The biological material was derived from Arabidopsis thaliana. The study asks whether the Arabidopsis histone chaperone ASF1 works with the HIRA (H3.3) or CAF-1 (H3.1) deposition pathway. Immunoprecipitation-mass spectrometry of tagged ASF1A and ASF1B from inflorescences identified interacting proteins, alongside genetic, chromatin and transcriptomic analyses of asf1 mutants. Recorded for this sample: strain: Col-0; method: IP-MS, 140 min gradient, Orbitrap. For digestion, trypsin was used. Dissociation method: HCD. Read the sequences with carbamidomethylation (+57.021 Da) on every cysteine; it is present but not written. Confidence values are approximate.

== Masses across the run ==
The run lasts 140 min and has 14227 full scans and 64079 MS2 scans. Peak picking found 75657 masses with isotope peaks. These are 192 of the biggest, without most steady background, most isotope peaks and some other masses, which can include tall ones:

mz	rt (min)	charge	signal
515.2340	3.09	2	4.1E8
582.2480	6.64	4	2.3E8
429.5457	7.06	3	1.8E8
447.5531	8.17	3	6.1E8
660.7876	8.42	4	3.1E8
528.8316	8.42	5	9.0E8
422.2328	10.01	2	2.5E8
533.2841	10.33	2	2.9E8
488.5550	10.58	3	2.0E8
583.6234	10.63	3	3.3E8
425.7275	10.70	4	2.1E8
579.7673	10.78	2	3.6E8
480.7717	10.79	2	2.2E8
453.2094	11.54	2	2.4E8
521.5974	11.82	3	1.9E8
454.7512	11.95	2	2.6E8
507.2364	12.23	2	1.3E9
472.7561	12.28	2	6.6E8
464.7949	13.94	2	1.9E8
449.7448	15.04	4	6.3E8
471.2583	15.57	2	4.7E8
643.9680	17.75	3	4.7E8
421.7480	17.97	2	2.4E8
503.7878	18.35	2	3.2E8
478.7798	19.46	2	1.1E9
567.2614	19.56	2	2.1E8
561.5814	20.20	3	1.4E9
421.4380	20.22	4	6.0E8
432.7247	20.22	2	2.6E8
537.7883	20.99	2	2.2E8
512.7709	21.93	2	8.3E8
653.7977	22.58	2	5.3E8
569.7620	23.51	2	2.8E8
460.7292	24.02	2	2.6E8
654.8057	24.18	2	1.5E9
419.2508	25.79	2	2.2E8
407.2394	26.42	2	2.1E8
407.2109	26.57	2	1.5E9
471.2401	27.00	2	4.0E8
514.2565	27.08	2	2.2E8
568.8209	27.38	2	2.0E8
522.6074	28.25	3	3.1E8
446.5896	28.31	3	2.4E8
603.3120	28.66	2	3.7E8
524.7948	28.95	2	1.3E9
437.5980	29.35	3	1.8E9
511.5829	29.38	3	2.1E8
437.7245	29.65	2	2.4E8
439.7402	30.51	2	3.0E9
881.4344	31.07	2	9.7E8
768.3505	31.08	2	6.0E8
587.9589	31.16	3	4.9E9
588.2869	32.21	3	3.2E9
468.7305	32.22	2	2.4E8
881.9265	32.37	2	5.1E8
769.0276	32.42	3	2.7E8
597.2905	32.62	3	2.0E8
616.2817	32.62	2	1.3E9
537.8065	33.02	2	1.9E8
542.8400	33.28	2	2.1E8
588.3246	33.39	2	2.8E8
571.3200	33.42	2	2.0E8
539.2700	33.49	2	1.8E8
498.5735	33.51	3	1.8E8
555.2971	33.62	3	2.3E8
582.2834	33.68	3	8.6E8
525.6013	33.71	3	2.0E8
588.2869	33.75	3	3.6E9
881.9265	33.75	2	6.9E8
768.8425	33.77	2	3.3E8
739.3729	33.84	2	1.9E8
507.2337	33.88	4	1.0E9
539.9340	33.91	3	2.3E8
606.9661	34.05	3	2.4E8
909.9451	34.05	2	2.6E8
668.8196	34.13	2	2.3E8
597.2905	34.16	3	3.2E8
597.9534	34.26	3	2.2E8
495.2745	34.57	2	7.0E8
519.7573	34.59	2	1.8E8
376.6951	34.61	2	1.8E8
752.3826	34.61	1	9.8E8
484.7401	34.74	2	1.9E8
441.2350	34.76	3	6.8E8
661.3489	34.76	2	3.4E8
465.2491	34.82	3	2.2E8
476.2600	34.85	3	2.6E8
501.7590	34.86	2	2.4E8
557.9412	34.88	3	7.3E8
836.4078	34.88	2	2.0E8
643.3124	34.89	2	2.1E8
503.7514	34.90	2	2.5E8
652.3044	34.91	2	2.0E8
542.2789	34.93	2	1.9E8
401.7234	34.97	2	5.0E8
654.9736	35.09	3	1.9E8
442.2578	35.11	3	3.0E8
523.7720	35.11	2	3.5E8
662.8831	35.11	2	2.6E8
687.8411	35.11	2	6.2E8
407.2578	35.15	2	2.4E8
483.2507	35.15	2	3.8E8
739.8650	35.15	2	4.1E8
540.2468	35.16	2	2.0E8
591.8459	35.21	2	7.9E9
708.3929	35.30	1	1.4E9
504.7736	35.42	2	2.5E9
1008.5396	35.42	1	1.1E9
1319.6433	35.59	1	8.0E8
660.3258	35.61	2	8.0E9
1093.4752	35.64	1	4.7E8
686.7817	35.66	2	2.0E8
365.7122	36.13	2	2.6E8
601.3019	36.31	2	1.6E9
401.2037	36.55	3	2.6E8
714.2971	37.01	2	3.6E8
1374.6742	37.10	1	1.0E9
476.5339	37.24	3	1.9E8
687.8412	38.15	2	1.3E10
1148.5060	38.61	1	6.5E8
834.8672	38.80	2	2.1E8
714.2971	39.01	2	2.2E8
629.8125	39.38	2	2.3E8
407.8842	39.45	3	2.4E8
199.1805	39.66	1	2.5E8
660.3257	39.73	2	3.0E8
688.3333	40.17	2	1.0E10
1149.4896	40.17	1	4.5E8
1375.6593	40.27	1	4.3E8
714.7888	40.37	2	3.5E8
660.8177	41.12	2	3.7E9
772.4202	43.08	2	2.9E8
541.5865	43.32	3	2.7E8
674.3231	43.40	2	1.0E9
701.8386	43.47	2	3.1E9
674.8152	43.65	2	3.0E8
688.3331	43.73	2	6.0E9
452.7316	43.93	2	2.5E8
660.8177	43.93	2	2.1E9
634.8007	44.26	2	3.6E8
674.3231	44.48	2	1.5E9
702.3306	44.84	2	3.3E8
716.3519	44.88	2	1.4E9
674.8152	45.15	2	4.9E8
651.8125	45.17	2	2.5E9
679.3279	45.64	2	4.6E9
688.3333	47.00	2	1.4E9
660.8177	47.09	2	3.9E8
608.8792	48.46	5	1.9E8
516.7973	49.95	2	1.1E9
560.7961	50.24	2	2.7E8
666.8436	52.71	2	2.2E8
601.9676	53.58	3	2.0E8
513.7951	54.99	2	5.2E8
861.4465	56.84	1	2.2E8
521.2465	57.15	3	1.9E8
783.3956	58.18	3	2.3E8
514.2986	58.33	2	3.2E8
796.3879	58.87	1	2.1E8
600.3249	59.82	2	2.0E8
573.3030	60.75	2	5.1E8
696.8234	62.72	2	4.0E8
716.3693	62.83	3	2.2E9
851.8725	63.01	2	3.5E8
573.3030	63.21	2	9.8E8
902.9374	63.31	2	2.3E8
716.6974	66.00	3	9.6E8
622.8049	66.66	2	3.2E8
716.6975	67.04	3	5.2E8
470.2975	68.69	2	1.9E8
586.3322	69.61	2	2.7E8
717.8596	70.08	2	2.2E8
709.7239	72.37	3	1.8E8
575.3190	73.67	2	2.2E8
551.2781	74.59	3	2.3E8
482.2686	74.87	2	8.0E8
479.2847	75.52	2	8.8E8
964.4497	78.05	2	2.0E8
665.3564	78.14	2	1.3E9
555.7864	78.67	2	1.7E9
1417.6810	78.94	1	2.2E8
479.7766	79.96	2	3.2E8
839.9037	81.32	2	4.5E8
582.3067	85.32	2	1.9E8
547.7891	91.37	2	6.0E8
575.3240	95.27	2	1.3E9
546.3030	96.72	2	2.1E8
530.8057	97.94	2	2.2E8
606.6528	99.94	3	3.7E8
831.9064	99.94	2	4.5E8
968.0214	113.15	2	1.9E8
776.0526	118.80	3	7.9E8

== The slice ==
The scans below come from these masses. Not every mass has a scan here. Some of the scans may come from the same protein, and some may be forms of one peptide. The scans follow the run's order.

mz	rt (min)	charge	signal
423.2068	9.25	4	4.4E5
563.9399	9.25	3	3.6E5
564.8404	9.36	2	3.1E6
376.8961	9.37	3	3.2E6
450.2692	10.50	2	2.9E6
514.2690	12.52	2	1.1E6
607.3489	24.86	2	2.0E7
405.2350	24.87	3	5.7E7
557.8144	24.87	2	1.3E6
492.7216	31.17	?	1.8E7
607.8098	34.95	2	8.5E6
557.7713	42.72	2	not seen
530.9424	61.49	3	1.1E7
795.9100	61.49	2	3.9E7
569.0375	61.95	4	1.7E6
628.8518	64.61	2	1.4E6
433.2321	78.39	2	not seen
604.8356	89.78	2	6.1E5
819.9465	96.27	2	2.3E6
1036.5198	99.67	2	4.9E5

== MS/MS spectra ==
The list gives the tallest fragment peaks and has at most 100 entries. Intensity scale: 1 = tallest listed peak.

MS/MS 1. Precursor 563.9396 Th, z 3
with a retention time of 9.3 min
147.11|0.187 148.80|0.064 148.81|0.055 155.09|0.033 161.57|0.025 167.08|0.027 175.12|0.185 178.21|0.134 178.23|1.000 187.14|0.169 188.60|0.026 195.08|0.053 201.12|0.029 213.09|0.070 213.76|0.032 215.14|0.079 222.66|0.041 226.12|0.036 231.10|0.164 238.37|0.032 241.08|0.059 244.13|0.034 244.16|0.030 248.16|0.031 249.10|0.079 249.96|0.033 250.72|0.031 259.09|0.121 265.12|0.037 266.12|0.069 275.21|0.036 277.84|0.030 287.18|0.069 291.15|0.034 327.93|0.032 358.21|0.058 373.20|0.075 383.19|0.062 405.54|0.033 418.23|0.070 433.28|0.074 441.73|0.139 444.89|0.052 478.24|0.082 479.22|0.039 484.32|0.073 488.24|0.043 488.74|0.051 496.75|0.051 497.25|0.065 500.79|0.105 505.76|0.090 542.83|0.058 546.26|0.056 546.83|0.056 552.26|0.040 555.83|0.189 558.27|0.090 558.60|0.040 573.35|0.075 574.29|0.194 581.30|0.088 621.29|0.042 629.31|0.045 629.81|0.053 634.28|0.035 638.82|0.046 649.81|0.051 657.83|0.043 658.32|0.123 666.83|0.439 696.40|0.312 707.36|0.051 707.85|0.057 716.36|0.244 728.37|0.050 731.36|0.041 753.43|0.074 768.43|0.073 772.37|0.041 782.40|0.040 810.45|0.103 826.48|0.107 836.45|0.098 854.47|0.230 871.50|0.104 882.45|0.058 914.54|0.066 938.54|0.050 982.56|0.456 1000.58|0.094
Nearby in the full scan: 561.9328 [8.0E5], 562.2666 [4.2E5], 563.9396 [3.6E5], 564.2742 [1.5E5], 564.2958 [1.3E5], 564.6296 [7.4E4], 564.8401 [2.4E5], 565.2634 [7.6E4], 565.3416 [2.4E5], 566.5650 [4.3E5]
Ions assigned: 175.12 y1 +R; 222.66 y3^2 +LR; 573.35 y4 +E; 287.18 y4^2; 373.20 y6^2 +GD; 882.45 y7 +H; 441.73 y7^2; 505.76 y8^2 +Q; 574.29 y9^2 +H; 666.83 y11^2 +GQ; 444.89 y11^3; 716.36 y12^2 +V; 259.09 b2 +EE; 728.37 y6-NH3; 496.75 y8-H2O^2; 497.25 y8-NH3^2; 629.31 y10-H2O^2; 657.83 y11-H2O^2; 658.32 y11-NH3^2; 707.36 y12-H2O^2; 707.85 y12-NH3^2; 772.37 y13-NH3^2; 241.08 b2-H2O; 231.10 a2; 558.27 precursor-NH3^3; 629.81 y10-H2O^2 M+1
Candidate peptides:
- EEVGQHQHGDELRR: 99%
Source protein: Small ribosomal subunit protein uS13m (RPS13, Q9CA19)

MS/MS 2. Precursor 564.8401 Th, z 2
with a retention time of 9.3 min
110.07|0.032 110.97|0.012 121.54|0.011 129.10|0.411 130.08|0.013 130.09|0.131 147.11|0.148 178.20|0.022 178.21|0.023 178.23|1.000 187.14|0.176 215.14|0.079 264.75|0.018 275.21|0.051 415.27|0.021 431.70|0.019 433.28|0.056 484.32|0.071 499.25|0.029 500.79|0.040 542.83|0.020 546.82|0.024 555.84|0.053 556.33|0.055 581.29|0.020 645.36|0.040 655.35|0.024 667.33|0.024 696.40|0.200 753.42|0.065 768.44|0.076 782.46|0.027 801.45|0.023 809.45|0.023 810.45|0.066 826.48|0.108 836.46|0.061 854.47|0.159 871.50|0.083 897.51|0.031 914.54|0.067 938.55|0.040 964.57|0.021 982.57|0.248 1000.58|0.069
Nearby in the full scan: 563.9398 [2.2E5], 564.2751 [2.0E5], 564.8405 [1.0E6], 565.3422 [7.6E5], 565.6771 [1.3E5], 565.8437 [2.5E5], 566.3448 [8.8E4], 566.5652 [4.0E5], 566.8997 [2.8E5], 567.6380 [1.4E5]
Ions assigned: 147.11 y1 +K; 275.21 y2 +K; 433.28 y4 +GT; 645.36 y6 +PD; 801.45 y7 +R; 914.54 y8 +I; 215.14 b2 +TL; 484.32 b4 +IR; 696.40 b6 +PD; 753.42 b7 +G; 854.47 b8 +T; 982.57 b9 +K; 129.10 y1-H2O; 130.09 y1-NH3; 415.27 y4-H2O; 897.51 y8-NH3; 836.46 b8-H2O; 187.14 a2; 826.48 a8; 555.84 precursor-H2O^2; 556.33 precursor-NH3^2; 499.25 int PDGTK
Candidate peptides:
- TLIRPDGTKK: 99%
Source protein: Large ribosomal subunit protein uL23z (RPL23AA, Q8LD46) (or a close relative)

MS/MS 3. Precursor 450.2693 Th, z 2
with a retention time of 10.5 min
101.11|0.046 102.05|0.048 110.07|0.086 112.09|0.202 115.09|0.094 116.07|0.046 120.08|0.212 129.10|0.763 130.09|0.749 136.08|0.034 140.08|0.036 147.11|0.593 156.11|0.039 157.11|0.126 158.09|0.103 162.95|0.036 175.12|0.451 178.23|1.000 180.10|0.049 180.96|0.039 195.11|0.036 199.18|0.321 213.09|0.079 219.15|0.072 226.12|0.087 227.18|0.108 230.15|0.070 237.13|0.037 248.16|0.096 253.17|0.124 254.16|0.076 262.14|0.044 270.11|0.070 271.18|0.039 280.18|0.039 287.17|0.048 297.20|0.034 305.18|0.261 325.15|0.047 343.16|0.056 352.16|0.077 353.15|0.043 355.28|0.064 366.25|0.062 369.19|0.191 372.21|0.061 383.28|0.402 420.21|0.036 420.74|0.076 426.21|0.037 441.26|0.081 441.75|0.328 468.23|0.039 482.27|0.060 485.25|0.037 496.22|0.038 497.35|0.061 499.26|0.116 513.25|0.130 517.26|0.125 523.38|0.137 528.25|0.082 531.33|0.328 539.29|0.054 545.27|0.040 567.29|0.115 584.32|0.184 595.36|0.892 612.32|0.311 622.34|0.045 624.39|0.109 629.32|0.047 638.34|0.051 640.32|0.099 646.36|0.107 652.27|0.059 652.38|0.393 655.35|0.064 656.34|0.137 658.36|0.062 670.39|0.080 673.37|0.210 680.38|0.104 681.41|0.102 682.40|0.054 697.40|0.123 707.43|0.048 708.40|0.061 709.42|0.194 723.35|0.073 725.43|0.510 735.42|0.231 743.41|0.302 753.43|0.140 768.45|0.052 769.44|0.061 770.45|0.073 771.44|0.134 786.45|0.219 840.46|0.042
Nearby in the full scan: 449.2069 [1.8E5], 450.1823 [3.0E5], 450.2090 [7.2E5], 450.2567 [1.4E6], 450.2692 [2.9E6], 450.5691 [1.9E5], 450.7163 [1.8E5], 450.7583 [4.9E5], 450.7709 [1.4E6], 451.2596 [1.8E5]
Ions assigned: 147.11 y1 +K; 248.16 y2 +T; 305.18 y3 +G; 420.21 y4 +D; 517.26 y5 +P; 673.37 y6 +R; 786.45 y7 +I; 227.18 b2 +LI; 383.28 b3 +R; 595.36 b5 +PD; 652.38 b6 +G; 753.43 b7 +T; 129.10 y1-H2O; 130.09 y1-NH3; 230.15 y2-H2O; 287.17 y3-H2O; 655.35 y6-H2O; 656.34 y6-NH3; 768.45 y7-H2O; 366.25 b3-NH3; 735.42 b7-H2O; 199.18 a2; 355.28 a3; 624.39 a6; 725.43 a7; 270.11 int PDG; 369.19 int RPD; 426.21 int RPDG; 101.11 imm K; 112.09 imm R-NH3
Candidate peptides:
- LIRPDGTK: 99%
Source protein: Large ribosomal subunit protein uL23z (RPL23AA, Q8LD46) (or a close relative)

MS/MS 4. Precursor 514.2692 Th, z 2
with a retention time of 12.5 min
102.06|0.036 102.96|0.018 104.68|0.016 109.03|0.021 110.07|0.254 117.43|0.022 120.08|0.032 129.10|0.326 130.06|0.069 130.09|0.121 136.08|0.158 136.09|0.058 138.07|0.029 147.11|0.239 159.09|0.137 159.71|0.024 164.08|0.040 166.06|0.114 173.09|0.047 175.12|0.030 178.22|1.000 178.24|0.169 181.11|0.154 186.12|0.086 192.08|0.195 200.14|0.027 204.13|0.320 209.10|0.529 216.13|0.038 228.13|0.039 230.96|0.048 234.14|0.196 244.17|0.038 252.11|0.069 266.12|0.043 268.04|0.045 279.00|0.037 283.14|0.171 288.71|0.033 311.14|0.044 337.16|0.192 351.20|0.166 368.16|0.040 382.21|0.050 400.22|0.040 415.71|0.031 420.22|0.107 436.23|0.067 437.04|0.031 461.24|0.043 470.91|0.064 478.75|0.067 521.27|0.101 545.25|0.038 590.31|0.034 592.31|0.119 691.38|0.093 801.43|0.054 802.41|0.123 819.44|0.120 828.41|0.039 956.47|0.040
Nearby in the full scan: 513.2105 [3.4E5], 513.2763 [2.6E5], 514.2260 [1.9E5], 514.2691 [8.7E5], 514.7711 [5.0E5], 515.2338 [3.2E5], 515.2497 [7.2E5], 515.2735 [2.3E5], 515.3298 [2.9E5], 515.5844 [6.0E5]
Ions assigned: 147.11 y1 +K; 234.14 y2 +S; 420.22 y3 +W; 521.27 y4 +T; 592.31 y5 +A; 691.38 y6 +V; 819.44 y7 +Q; 478.75 y8^2 +H; 209.10 b2 +AH; 337.16 b3 +Q; 436.23 b4 +V; 129.10 y1-H2O; 130.09 y1-NH3; 216.13 y2-H2O; 801.43 y7-H2O; 802.41 y7-NH3; 590.31 b6-H2O; 181.11 a2; 173.09 int AT; 200.14 int QV-CO; 228.13 int QV; 266.12 int HQ; 400.22 int QVAT; 110.07 imm H; 159.09 imm W
Candidate peptides:
- AHQVATWSK: 99%
Source protein: Putative WD-repeat membrane protein (T1J1.5, Q9ZPH3)

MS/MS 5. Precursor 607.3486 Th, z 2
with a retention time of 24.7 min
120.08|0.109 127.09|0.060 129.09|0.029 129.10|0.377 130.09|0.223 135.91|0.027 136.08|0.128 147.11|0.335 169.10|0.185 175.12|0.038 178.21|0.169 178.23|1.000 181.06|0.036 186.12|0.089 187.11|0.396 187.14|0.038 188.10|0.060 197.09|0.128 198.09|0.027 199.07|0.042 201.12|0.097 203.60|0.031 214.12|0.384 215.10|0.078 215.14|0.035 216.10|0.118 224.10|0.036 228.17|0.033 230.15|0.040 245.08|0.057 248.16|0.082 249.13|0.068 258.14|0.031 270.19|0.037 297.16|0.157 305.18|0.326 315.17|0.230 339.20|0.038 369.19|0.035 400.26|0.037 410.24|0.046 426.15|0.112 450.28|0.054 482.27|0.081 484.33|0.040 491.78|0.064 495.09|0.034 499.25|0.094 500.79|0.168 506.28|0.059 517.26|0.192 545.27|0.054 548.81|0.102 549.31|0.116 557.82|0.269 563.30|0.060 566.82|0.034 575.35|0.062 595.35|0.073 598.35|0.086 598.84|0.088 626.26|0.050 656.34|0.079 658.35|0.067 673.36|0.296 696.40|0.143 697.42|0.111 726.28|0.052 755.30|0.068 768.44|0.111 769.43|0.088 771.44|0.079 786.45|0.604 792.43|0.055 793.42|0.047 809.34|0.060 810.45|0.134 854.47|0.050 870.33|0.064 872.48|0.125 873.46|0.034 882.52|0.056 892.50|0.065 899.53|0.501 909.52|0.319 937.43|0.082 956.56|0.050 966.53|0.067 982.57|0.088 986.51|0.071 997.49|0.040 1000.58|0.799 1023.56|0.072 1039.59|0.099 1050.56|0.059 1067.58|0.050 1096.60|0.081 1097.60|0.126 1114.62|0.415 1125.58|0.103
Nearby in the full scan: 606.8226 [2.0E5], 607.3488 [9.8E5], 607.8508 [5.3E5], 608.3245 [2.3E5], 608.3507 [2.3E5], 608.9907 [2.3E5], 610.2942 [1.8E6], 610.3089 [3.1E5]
Relative to scan 3, the neutral mass is about 314.16 Da heavier. Recurring here: that scan's y1, y2, y3, y5, y6 and y7. Shifted by that mass: that scan's b5 to 909.52 (b8 here), b6 to 966.53 (b9 here), b7 to 1067.58 (b10 here).
Ions assigned: 147.11 y1 +K; 248.16 y2 +T; 305.18 y3 +G; 517.26 y5 +PD; 673.36 y6 +R; 786.45 y7 +I; 899.53 y8 +L; 1000.58 y9 +T; 500.79 y9^2; 1114.62 y10 +N; 557.82 y10^2; 214.12 b2 +VN; 315.17 b3 +T; 909.52 b8; 966.53 b9 +G; 1067.58 b10 +T; 129.10 y1-H2O; 130.09 y1-NH3; 230.15 y2-H2O; 499.25 y5-H2O; 656.34 y6-NH3; 768.44 y7-H2O; 769.43 y7-NH3; 982.57 y9-H2O; 1096.60 y10-H2O; 1097.60 y10-NH3; 548.81 y10-H2O^2; 197.09 b2-NH3; 297.16 b3-H2O; 410.24 b4-H2O; 1050.56 b10-NH3; 186.12 a2; 1039.59 a10; 598.84 precursor-NH3^2; 187.14 int TL-CO; 188.10 int NT-CO; 198.09 int NT-H2O; 215.14 int TL; 216.10 int NT; 270.19 int IR; 369.19 int RPD; 482.27 int IRPD; 549.31 y10-H2O^2 M+1
Candidate peptides:
- VNTLIRPDGTK: 99%
Source protein: Large ribosomal subunit protein uL23z (RPL23AA, Q8LD46) (or a close relative)

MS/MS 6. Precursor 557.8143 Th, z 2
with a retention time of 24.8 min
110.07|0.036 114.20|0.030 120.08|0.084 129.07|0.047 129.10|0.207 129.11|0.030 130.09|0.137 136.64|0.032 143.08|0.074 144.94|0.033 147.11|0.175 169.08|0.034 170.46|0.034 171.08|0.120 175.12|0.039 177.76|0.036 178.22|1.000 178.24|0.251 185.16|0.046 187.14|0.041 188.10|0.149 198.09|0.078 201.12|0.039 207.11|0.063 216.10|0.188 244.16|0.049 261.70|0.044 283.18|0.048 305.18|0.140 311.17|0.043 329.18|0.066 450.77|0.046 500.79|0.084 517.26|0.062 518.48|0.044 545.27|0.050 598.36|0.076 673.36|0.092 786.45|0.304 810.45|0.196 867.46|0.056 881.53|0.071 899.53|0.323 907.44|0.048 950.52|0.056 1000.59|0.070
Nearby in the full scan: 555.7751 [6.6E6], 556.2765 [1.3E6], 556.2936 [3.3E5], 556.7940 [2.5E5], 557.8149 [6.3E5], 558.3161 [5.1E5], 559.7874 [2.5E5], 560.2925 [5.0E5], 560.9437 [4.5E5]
Compared with scan 5, this peptide measures about 99.07 Da lighter. The two peak together, so the shorter may have broken off the longer in the ion source. Shared peaks include scan 5's y1, y3, y5, y6, y7, y8, y9 and y9^2. Moved by the same mass: scan 5's b3 to 216.10 (b2 here), b8 to 810.45 (b7 here), b9 to 867.46 (b8 here).
Ions assigned: 147.11 y1 +K; 305.18 y3 +GT; 517.26 y5 +PD; 673.36 y6 +R; 786.45 y7 +I; 899.53 y8 +L; 1000.59 y9 +T; 500.79 y9^2; 216.10 b2 +NT; 329.18 b3 +L; 598.36 b5 +IR; 810.45 b7 +PD; 867.46 b8 +G; 129.10 y1-H2O; 130.09 y1-NH3; 881.53 y8-H2O; 198.09 b2-H2O; 311.17 b3-H2O; 188.10 a2
Candidate peptides:
- NTLIRPDGTK: 99%
Source protein: Large ribosomal subunit protein uL23z (RPL23AA, Q8LD46) (or a close relative)

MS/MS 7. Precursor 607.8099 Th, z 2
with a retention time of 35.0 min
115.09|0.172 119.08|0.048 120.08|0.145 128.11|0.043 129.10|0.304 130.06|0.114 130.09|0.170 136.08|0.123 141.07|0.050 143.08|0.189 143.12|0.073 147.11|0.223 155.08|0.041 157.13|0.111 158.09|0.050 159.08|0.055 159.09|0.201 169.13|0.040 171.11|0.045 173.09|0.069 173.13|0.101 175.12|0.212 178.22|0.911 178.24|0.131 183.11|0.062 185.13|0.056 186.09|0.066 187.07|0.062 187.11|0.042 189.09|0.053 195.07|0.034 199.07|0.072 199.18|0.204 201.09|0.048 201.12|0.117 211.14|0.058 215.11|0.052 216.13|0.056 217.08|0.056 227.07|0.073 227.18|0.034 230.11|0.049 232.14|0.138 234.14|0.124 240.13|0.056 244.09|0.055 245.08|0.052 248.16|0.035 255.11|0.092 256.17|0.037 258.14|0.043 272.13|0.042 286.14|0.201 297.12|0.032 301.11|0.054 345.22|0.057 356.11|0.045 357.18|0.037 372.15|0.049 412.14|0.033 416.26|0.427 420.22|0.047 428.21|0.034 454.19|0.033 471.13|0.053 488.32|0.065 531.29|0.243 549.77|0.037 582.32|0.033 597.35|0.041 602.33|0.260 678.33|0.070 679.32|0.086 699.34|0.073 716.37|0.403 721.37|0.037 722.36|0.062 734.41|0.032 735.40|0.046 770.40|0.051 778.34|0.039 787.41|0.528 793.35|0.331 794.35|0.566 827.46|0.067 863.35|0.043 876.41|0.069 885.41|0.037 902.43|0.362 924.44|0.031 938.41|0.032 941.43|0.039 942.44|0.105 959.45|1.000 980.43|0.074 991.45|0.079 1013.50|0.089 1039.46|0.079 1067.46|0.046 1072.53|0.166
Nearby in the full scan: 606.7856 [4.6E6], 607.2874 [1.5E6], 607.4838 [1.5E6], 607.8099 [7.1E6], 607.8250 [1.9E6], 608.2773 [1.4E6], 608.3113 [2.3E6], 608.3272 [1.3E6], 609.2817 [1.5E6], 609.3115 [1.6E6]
Ions assigned: 175.12 y1 +R; 232.14 y2 +G; 345.22 y3 +L; 602.33 y5 +QE; 787.41 y8 +GGA; 428.21 b3 +[Acetyl]-EKQ; 158.09 y1-NH3; 215.11 y2-NH3; 357.18 y7-NH3^2
Candidate peptides:
- [Acetyl]-EKQGGAQELGR: 25%
Source protein: Uncharacterized protein (AN1_LOCUS7707, A0A654ETT7), if the peptide is right

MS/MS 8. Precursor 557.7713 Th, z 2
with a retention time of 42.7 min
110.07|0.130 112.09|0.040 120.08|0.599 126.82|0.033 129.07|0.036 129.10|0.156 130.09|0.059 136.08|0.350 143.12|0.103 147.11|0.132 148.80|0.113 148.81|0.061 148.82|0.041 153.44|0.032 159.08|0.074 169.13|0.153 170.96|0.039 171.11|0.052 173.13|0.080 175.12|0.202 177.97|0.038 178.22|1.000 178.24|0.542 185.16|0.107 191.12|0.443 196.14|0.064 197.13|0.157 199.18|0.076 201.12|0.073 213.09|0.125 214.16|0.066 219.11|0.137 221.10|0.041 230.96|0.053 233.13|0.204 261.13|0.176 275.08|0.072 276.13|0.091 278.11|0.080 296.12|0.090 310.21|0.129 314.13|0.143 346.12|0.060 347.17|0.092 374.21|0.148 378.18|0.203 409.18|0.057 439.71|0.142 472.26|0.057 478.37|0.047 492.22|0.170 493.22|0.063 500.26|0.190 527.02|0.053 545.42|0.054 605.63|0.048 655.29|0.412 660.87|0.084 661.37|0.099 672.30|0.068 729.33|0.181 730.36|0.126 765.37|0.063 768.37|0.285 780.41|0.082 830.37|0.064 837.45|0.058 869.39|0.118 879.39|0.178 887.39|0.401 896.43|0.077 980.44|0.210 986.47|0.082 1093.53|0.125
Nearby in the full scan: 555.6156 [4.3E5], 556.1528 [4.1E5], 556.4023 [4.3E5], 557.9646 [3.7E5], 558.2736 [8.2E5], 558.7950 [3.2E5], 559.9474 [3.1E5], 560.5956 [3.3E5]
Ions assigned: 147.11 y1 +K; 378.18 y3 +CA; 492.22 y4 +N; 655.29 y5 +Y; 768.37 y6 +I; 896.43 y7 +Q; 219.11 b2 +AF; 347.17 b3 +Q; 129.10 y1-H2O; 130.09 y1-NH3; 201.12 y2-NH3; 191.12 a2; 346.12 int NCA; 120.08 imm F; 136.08 imm Y
Candidate peptides:
- AFQIYNCAK: 99%
Source protein: Putative WD-repeat membrane protein (T1J1.5, Q9ZPH3)

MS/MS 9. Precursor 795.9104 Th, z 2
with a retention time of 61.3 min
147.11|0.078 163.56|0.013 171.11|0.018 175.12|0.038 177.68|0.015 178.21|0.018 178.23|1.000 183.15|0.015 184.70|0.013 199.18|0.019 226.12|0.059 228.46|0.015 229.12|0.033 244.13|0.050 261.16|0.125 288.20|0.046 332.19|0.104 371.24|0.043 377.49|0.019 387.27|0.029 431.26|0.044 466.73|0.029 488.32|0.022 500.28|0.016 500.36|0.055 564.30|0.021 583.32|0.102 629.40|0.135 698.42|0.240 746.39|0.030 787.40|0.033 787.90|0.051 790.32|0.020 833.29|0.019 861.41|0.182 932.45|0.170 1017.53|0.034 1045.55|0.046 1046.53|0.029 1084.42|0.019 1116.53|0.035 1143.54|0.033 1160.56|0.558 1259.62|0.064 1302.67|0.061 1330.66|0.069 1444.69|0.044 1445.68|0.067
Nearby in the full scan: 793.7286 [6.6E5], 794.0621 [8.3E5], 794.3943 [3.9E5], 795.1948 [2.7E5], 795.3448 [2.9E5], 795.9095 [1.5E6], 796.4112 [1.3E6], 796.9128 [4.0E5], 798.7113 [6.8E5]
Ions assigned: 147.11 y1 +K; 261.16 y2 +N; 332.19 y3 +A; 431.26 y4 +V; 371.24 b3 +RLT; 583.32 b5 +PD; 746.39 b6 +Y; 861.41 b7 +D; 932.45 b8 +A; 466.73 b8^2; 1045.55 b9 +L; 1160.56 b10 +D; 1259.62 b11 +V; 1330.66 b12 +A; 1444.69 b13 +N; 244.13 y2-NH3; 1143.54 b10-NH3; 1017.53 a9; 1302.67 a12; 787.40 precursor-NH3^2; 171.11 int VA; 229.12 int LD; 787.90 precursor-NH3^2 M+1
Candidate peptides:
- RLTPDYDALDVANK: 99%
Source protein: Large ribosomal subunit protein uL23z (RPL23AA, Q8LD46) (or a close relative)

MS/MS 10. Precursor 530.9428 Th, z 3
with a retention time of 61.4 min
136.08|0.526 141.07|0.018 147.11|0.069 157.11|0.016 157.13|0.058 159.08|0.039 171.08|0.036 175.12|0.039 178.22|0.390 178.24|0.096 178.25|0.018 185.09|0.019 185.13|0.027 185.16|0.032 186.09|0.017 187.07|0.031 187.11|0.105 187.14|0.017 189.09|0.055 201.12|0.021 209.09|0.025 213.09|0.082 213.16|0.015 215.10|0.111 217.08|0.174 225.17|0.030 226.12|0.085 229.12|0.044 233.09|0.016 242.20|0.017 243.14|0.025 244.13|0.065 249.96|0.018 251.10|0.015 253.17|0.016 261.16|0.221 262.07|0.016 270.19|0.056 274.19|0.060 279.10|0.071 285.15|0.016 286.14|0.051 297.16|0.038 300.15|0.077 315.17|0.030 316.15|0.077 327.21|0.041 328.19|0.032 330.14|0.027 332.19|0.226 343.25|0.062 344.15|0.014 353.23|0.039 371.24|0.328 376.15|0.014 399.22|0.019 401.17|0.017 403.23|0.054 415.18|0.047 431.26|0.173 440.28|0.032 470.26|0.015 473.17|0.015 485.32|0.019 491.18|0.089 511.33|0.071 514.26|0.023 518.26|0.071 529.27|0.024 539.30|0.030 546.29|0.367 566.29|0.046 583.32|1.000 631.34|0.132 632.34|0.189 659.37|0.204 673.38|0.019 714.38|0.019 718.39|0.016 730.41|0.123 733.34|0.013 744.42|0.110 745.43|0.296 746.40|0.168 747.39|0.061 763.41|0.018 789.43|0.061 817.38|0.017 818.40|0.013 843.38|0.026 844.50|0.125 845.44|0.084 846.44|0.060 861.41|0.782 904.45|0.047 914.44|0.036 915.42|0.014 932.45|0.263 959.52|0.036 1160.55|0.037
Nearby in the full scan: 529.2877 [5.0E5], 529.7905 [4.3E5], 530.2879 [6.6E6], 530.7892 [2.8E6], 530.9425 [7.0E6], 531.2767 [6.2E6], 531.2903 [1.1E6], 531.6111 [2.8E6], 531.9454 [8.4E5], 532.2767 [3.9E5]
Same neutral mass as scan 9, at another charge and at about the same time. Recurring here: that scan's b5, b7, b8, b10, y1, y2, y3 and y4.
Ions assigned: 147.11 y1 +K; 261.16 y2 +N; 332.19 y3 +A; 431.26 y4 +V; 546.29 y5 +D; 659.37 y6 +L; 730.41 y7 +A; 270.19 b2 +RL; 371.24 b3 +T; 583.32 b5 +PD; 861.41 b7 +YD; 932.45 b8 +A; 1160.55 b10 +LD; 243.14 y2-H2O; 244.13 y2-NH3; 315.17 y3-NH3; 529.27 y5-NH3; 253.17 b2-NH3; 353.23 b3-H2O; 566.29 b5-NH3; 914.44 b8-H2O; 915.42 b8-NH3; 242.20 a2; 343.25 a3; 904.45 a8; 157.13 int AL-CO; 159.08 int DA-CO; 185.09 int PD-CO; 185.13 int AL; 186.09 int AN; 187.07 int DA; 187.11 int DV-CO; 201.12 int LD-CO; 213.09 int PD; 215.10 int DV; 229.12 int LD; 251.10 int DY-CO; 279.10 int DY; 285.15 int VAN; 286.14 int DVA; 300.15 int DAL; 328.19 int LDV; 376.15 int PDY; 399.22 int ALDV; 415.18 int DALD; 491.18 int PDYD; 136.08 imm Y
Candidate peptides:
- RLTPDYDALDVANK: 99%
Source protein: Large ribosomal subunit protein uL23z (RPL23AA, Q8LD46) (or a close relative)

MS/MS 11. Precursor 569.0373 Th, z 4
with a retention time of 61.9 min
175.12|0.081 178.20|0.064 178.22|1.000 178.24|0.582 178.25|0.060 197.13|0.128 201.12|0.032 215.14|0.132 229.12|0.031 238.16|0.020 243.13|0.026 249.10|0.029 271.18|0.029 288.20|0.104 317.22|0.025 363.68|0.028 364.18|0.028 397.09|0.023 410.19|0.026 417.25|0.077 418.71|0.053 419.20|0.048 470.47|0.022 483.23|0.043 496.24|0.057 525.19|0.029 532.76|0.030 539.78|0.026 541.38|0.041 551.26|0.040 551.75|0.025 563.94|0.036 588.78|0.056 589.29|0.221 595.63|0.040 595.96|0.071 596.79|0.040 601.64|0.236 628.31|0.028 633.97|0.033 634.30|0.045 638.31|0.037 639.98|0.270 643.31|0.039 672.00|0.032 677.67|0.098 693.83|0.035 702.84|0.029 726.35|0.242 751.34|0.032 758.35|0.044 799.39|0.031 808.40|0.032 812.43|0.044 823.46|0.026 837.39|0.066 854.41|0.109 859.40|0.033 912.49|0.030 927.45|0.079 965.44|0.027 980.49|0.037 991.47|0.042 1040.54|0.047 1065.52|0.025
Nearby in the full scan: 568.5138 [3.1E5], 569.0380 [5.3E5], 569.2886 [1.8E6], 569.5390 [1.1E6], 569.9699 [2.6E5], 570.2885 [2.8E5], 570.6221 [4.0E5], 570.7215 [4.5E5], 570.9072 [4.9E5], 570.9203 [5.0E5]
Ions assigned: 175.12 y1 +R; 288.20 y2 +L; 417.25 y3 +E; 589.29 y5 +GD; 726.35 y6 +H; 363.68 y6^2; 854.41 y7 +Q; 991.47 y8 +H; 496.24 y8^2; 588.78 y10^2 +GQ; 638.31 y11^2 +V; 702.84 y12^2 +E; 563.94 y14^3 +RE; 601.64 y15^3 +L; 639.98 y16^3 +D; 677.67 y17^3 +I; 243.13 b2 +EL; 271.18 y2-NH3; 837.39 y7-NH3; 418.71 y7-H2O^2; 419.20 y7-NH3^2; 551.26 y9-H2O^2; 551.75 y9-NH3^2; 693.83 y12-H2O^2; 758.35 y13-H2O^2; 980.49 b8-H2O; 215.14 a2; 201.12 int ID-CO; 229.12 int ID
Candidate peptides:
- ELIDLREEVGQHQHGDELR: 99%
Source protein: Small ribosomal subunit protein uS13m (RPS13, Q9CA19)

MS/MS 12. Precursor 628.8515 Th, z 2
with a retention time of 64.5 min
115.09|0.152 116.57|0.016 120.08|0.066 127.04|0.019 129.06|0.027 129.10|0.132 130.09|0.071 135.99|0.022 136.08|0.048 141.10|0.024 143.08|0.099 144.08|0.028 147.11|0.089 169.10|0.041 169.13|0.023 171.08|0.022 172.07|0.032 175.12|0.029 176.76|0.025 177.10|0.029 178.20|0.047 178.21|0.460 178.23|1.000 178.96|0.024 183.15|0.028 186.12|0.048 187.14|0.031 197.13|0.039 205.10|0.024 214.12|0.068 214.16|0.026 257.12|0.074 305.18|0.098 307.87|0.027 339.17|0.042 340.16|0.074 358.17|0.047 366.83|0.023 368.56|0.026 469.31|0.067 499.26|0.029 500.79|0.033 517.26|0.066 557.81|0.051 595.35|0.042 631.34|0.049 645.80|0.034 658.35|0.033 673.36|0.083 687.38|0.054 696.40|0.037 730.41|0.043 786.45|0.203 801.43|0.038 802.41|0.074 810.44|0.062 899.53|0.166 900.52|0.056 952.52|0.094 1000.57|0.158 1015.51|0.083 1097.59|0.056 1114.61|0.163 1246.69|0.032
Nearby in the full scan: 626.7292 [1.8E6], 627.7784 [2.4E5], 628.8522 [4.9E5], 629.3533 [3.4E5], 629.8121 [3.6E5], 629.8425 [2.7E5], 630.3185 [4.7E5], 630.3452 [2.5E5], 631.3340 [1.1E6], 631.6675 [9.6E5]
Compared with scan 5, this peptide measures about 43.01 Da heavier. Recurring here: scan 5's y5, y6, y7, y8, y9, y9^2, y10 and y10^2. Shifted by that mass: scan 5's b2 to 257.12, b3 to 358.17, b8 to 952.52.
Ions assigned: 147.11 y1 +K; 305.18 y3 +GT; 517.26 y5 +PD; 673.36 y6 +R; 786.45 y7 +I; 899.53 y8 +L; 1000.57 y9 +T; 500.79 y9^2; 1114.61 y10 +N; 557.81 y10^2; 143.08 b1 +[Carbamyl]-V; 257.12 b2 +N; 358.17 b3 +T; 952.52 b8; 129.10 y1-H2O; 130.09 y1-NH3; 499.26 y5-H2O; 1097.59 y10-NH3; 340.16 b3-H2O; 115.09 a1
Candidate peptides:
- [Carbamyl]-VNTLIRPDGTK: 85%
Source protein: Large ribosomal subunit protein uL23z (RPL23AA, Q8LD46) (or a close relative)

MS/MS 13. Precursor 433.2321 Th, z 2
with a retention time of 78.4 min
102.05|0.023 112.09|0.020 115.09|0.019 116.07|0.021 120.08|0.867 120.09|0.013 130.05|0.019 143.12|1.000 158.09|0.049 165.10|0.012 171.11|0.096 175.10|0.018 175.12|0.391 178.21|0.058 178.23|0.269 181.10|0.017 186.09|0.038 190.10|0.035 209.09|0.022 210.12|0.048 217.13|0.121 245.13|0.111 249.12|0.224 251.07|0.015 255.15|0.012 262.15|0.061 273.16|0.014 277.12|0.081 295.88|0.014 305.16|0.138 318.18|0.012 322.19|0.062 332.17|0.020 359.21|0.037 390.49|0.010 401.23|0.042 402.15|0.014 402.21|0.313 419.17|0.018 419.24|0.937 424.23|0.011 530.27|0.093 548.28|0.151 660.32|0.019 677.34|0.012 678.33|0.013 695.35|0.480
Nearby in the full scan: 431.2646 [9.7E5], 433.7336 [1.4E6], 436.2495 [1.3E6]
Ions assigned: 175.12 y1 +R; 322.19 y2 +F; 419.24 y3 +P; 548.28 y4 +E; 695.35 y5 +F; 171.11 b2 +GI; 318.18 b3 +F; 158.09 y1-NH3; 305.16 y2-NH3; 401.23 y3-H2O; 402.21 y3-NH3; 530.27 y4-H2O; 677.34 y5-H2O; 678.33 y5-NH3; 143.12 a2; 424.23 precursor-H2O^2; 217.13 int PF-CO; 245.13 int PF; 249.12 int FE-CO; 277.12 int FE; 102.05 imm E; 112.09 imm R-NH3; 120.08 imm F
Candidate peptides:
- GIFEPFR: 99%
Source protein: Putative WD-repeat membrane protein (T1J1.5, Q9ZPH3)

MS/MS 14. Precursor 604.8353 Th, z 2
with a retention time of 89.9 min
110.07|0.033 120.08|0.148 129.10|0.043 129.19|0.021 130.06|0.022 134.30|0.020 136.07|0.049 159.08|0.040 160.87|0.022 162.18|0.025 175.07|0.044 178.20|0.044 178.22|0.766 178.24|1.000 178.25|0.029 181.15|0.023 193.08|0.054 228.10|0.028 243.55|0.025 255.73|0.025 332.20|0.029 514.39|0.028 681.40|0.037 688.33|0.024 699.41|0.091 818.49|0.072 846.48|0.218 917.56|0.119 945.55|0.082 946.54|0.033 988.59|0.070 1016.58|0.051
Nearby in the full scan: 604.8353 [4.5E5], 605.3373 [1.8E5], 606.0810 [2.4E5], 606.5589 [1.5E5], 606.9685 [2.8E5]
Ions assigned: 193.08 y2 +SS; 699.41 b6; 846.48 b7 +F; 945.55 b8 +V; 1016.58 b9 +A; 175.07 y2-H2O; 681.40 b6-H2O; 818.49 a7; 917.56 a8; 988.59 a9; 120.08 imm F
Candidate peptides:
- RNILTTFVASS: 90%
Source protein: Protein disulfide-isomerase like 2-1 (PDIL2-1, O22263)

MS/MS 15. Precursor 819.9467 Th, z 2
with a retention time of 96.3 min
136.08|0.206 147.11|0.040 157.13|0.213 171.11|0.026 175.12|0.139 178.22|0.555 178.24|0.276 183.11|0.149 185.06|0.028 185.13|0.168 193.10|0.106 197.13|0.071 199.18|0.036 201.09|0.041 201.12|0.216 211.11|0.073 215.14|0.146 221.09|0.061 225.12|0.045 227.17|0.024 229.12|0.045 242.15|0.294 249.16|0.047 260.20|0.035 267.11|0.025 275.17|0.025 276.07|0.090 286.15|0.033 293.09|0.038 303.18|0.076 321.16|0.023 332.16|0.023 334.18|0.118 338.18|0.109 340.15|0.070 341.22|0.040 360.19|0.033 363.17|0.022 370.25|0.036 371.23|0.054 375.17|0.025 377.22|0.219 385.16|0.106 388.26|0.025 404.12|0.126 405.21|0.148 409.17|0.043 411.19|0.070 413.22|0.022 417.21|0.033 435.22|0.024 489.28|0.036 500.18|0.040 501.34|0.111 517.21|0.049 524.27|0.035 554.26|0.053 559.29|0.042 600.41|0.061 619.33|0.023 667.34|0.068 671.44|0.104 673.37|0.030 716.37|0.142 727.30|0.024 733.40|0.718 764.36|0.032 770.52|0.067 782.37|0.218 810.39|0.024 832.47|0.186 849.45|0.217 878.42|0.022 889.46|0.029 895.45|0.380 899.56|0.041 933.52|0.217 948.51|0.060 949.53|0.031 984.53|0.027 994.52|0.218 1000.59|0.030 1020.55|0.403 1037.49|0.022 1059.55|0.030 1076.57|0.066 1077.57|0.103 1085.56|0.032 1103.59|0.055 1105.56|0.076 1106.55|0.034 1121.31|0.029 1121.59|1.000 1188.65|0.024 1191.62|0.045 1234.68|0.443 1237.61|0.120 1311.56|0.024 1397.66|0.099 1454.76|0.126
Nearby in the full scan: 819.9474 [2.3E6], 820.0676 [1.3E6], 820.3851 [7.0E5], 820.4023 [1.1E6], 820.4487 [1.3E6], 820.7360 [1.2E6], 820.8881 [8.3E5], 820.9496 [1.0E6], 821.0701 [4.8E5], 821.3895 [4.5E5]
Ions assigned: 175.12 y1 +R; 303.18 y2 +Q; 489.28 y4 +SV; 733.40 y6 +PF; 832.47 y7 +V; 933.52 y8 +T; 1020.55 y9 +S; 1121.59 y10 +T; 1234.68 y11 +I; 1454.76 y13 +GY; 185.13 b2 +AI; 242.15 b3 +G; 405.21 b4 +Y; 286.15 y2-NH3; 716.37 y6-NH3; 1103.59 y10-H2O; 157.13 a2; 377.22 a4; 171.11 int IG; 183.11 int TV-H2O; 193.10 int GY-CO; 197.13 int VP; 201.12 int TV; 215.14 int IT; 221.09 int GY; 332.16 int PFS; 334.18 int IGY; 435.22 int GYIT; 559.29 int PFSVQ; 136.08 imm Y
Candidate peptides:
- AIGYITSTVPFSVQR: 99%
Source protein: Putative WD-repeat membrane protein (T1J1.5, Q9ZPH3)

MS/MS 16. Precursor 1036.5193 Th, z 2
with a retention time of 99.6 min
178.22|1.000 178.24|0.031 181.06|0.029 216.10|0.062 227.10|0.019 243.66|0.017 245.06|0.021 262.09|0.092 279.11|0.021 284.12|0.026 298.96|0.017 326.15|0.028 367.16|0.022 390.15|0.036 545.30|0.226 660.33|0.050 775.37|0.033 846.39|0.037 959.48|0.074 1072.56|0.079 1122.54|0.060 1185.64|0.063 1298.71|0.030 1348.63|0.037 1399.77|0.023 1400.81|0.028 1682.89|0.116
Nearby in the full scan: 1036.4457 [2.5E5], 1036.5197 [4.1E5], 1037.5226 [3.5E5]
Ions assigned: -
Candidate peptides: no reliable match

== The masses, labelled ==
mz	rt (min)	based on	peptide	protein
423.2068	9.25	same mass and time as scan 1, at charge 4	EEVGQHQHGDELRR	RPS13
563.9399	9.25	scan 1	EEVGQHQHGDELRR	RPS13
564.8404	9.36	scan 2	TLIRPDGTKK	RPL23AA (or a close relative)
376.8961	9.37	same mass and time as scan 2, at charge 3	TLIRPDGTKK	RPL23AA (or a close relative)
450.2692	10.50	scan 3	LIRPDGTK	RPL23AA (or a close relative)
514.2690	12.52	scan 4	AHQVATWSK	T1J1.5
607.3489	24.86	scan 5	VNTLIRPDGTK	RPL23AA (or a close relative)
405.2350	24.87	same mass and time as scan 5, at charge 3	VNTLIRPDGTK	RPL23AA (or a close relative)
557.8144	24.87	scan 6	NTLIRPDGTK	RPL23AA (or a close relative)
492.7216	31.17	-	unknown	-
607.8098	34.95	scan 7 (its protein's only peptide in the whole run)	[Acetyl]-EKQGGAQELGR (only a guess)	Uncharacterized protein (A0A654ETT7), if the peptide is right (rests on one peptide)
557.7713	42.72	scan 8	AFQIYNCAK	T1J1.5
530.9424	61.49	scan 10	RLTPDYDALDVANK	RPL23AA (or a close relative)
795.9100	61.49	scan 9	RLTPDYDALDVANK	RPL23AA (or a close relative)
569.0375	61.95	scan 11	ELIDLREEVGQHQHGDELR	RPS13
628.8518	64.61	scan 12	[Carbamyl]-VNTLIRPDGTK	RPL23AA (or a close relative)
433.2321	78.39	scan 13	GIFEPFR	T1J1.5
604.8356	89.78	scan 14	RNILTTFVASS	PDIL2-1
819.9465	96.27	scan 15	AIGYITSTVPFSVQR	T1J1.5
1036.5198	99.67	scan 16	unknown	-

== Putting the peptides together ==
- Scans 1 and 11: 2 peptides of Small ribosomal subunit protein uS13m (RPS13, Q9CA19). These scans cover residues 81-100 of its 154 residues.
- Scans 2, 3, 5, 6, 9, 10 and 12: 5 peptides of Large ribosomal subunit protein uL23z (RPL23AA, Q8LD46). These scans cover residues 122-133 and 137-150 of its 154 residues. Each could also come from a close relative.
- Scans 4, 8, 13 and 15: 4 peptides of Putative WD-repeat membrane protein (T1J1.5, Q9ZPH3). These scans cover residues 2-23, 37-45 and 90-98 of its 931 residues.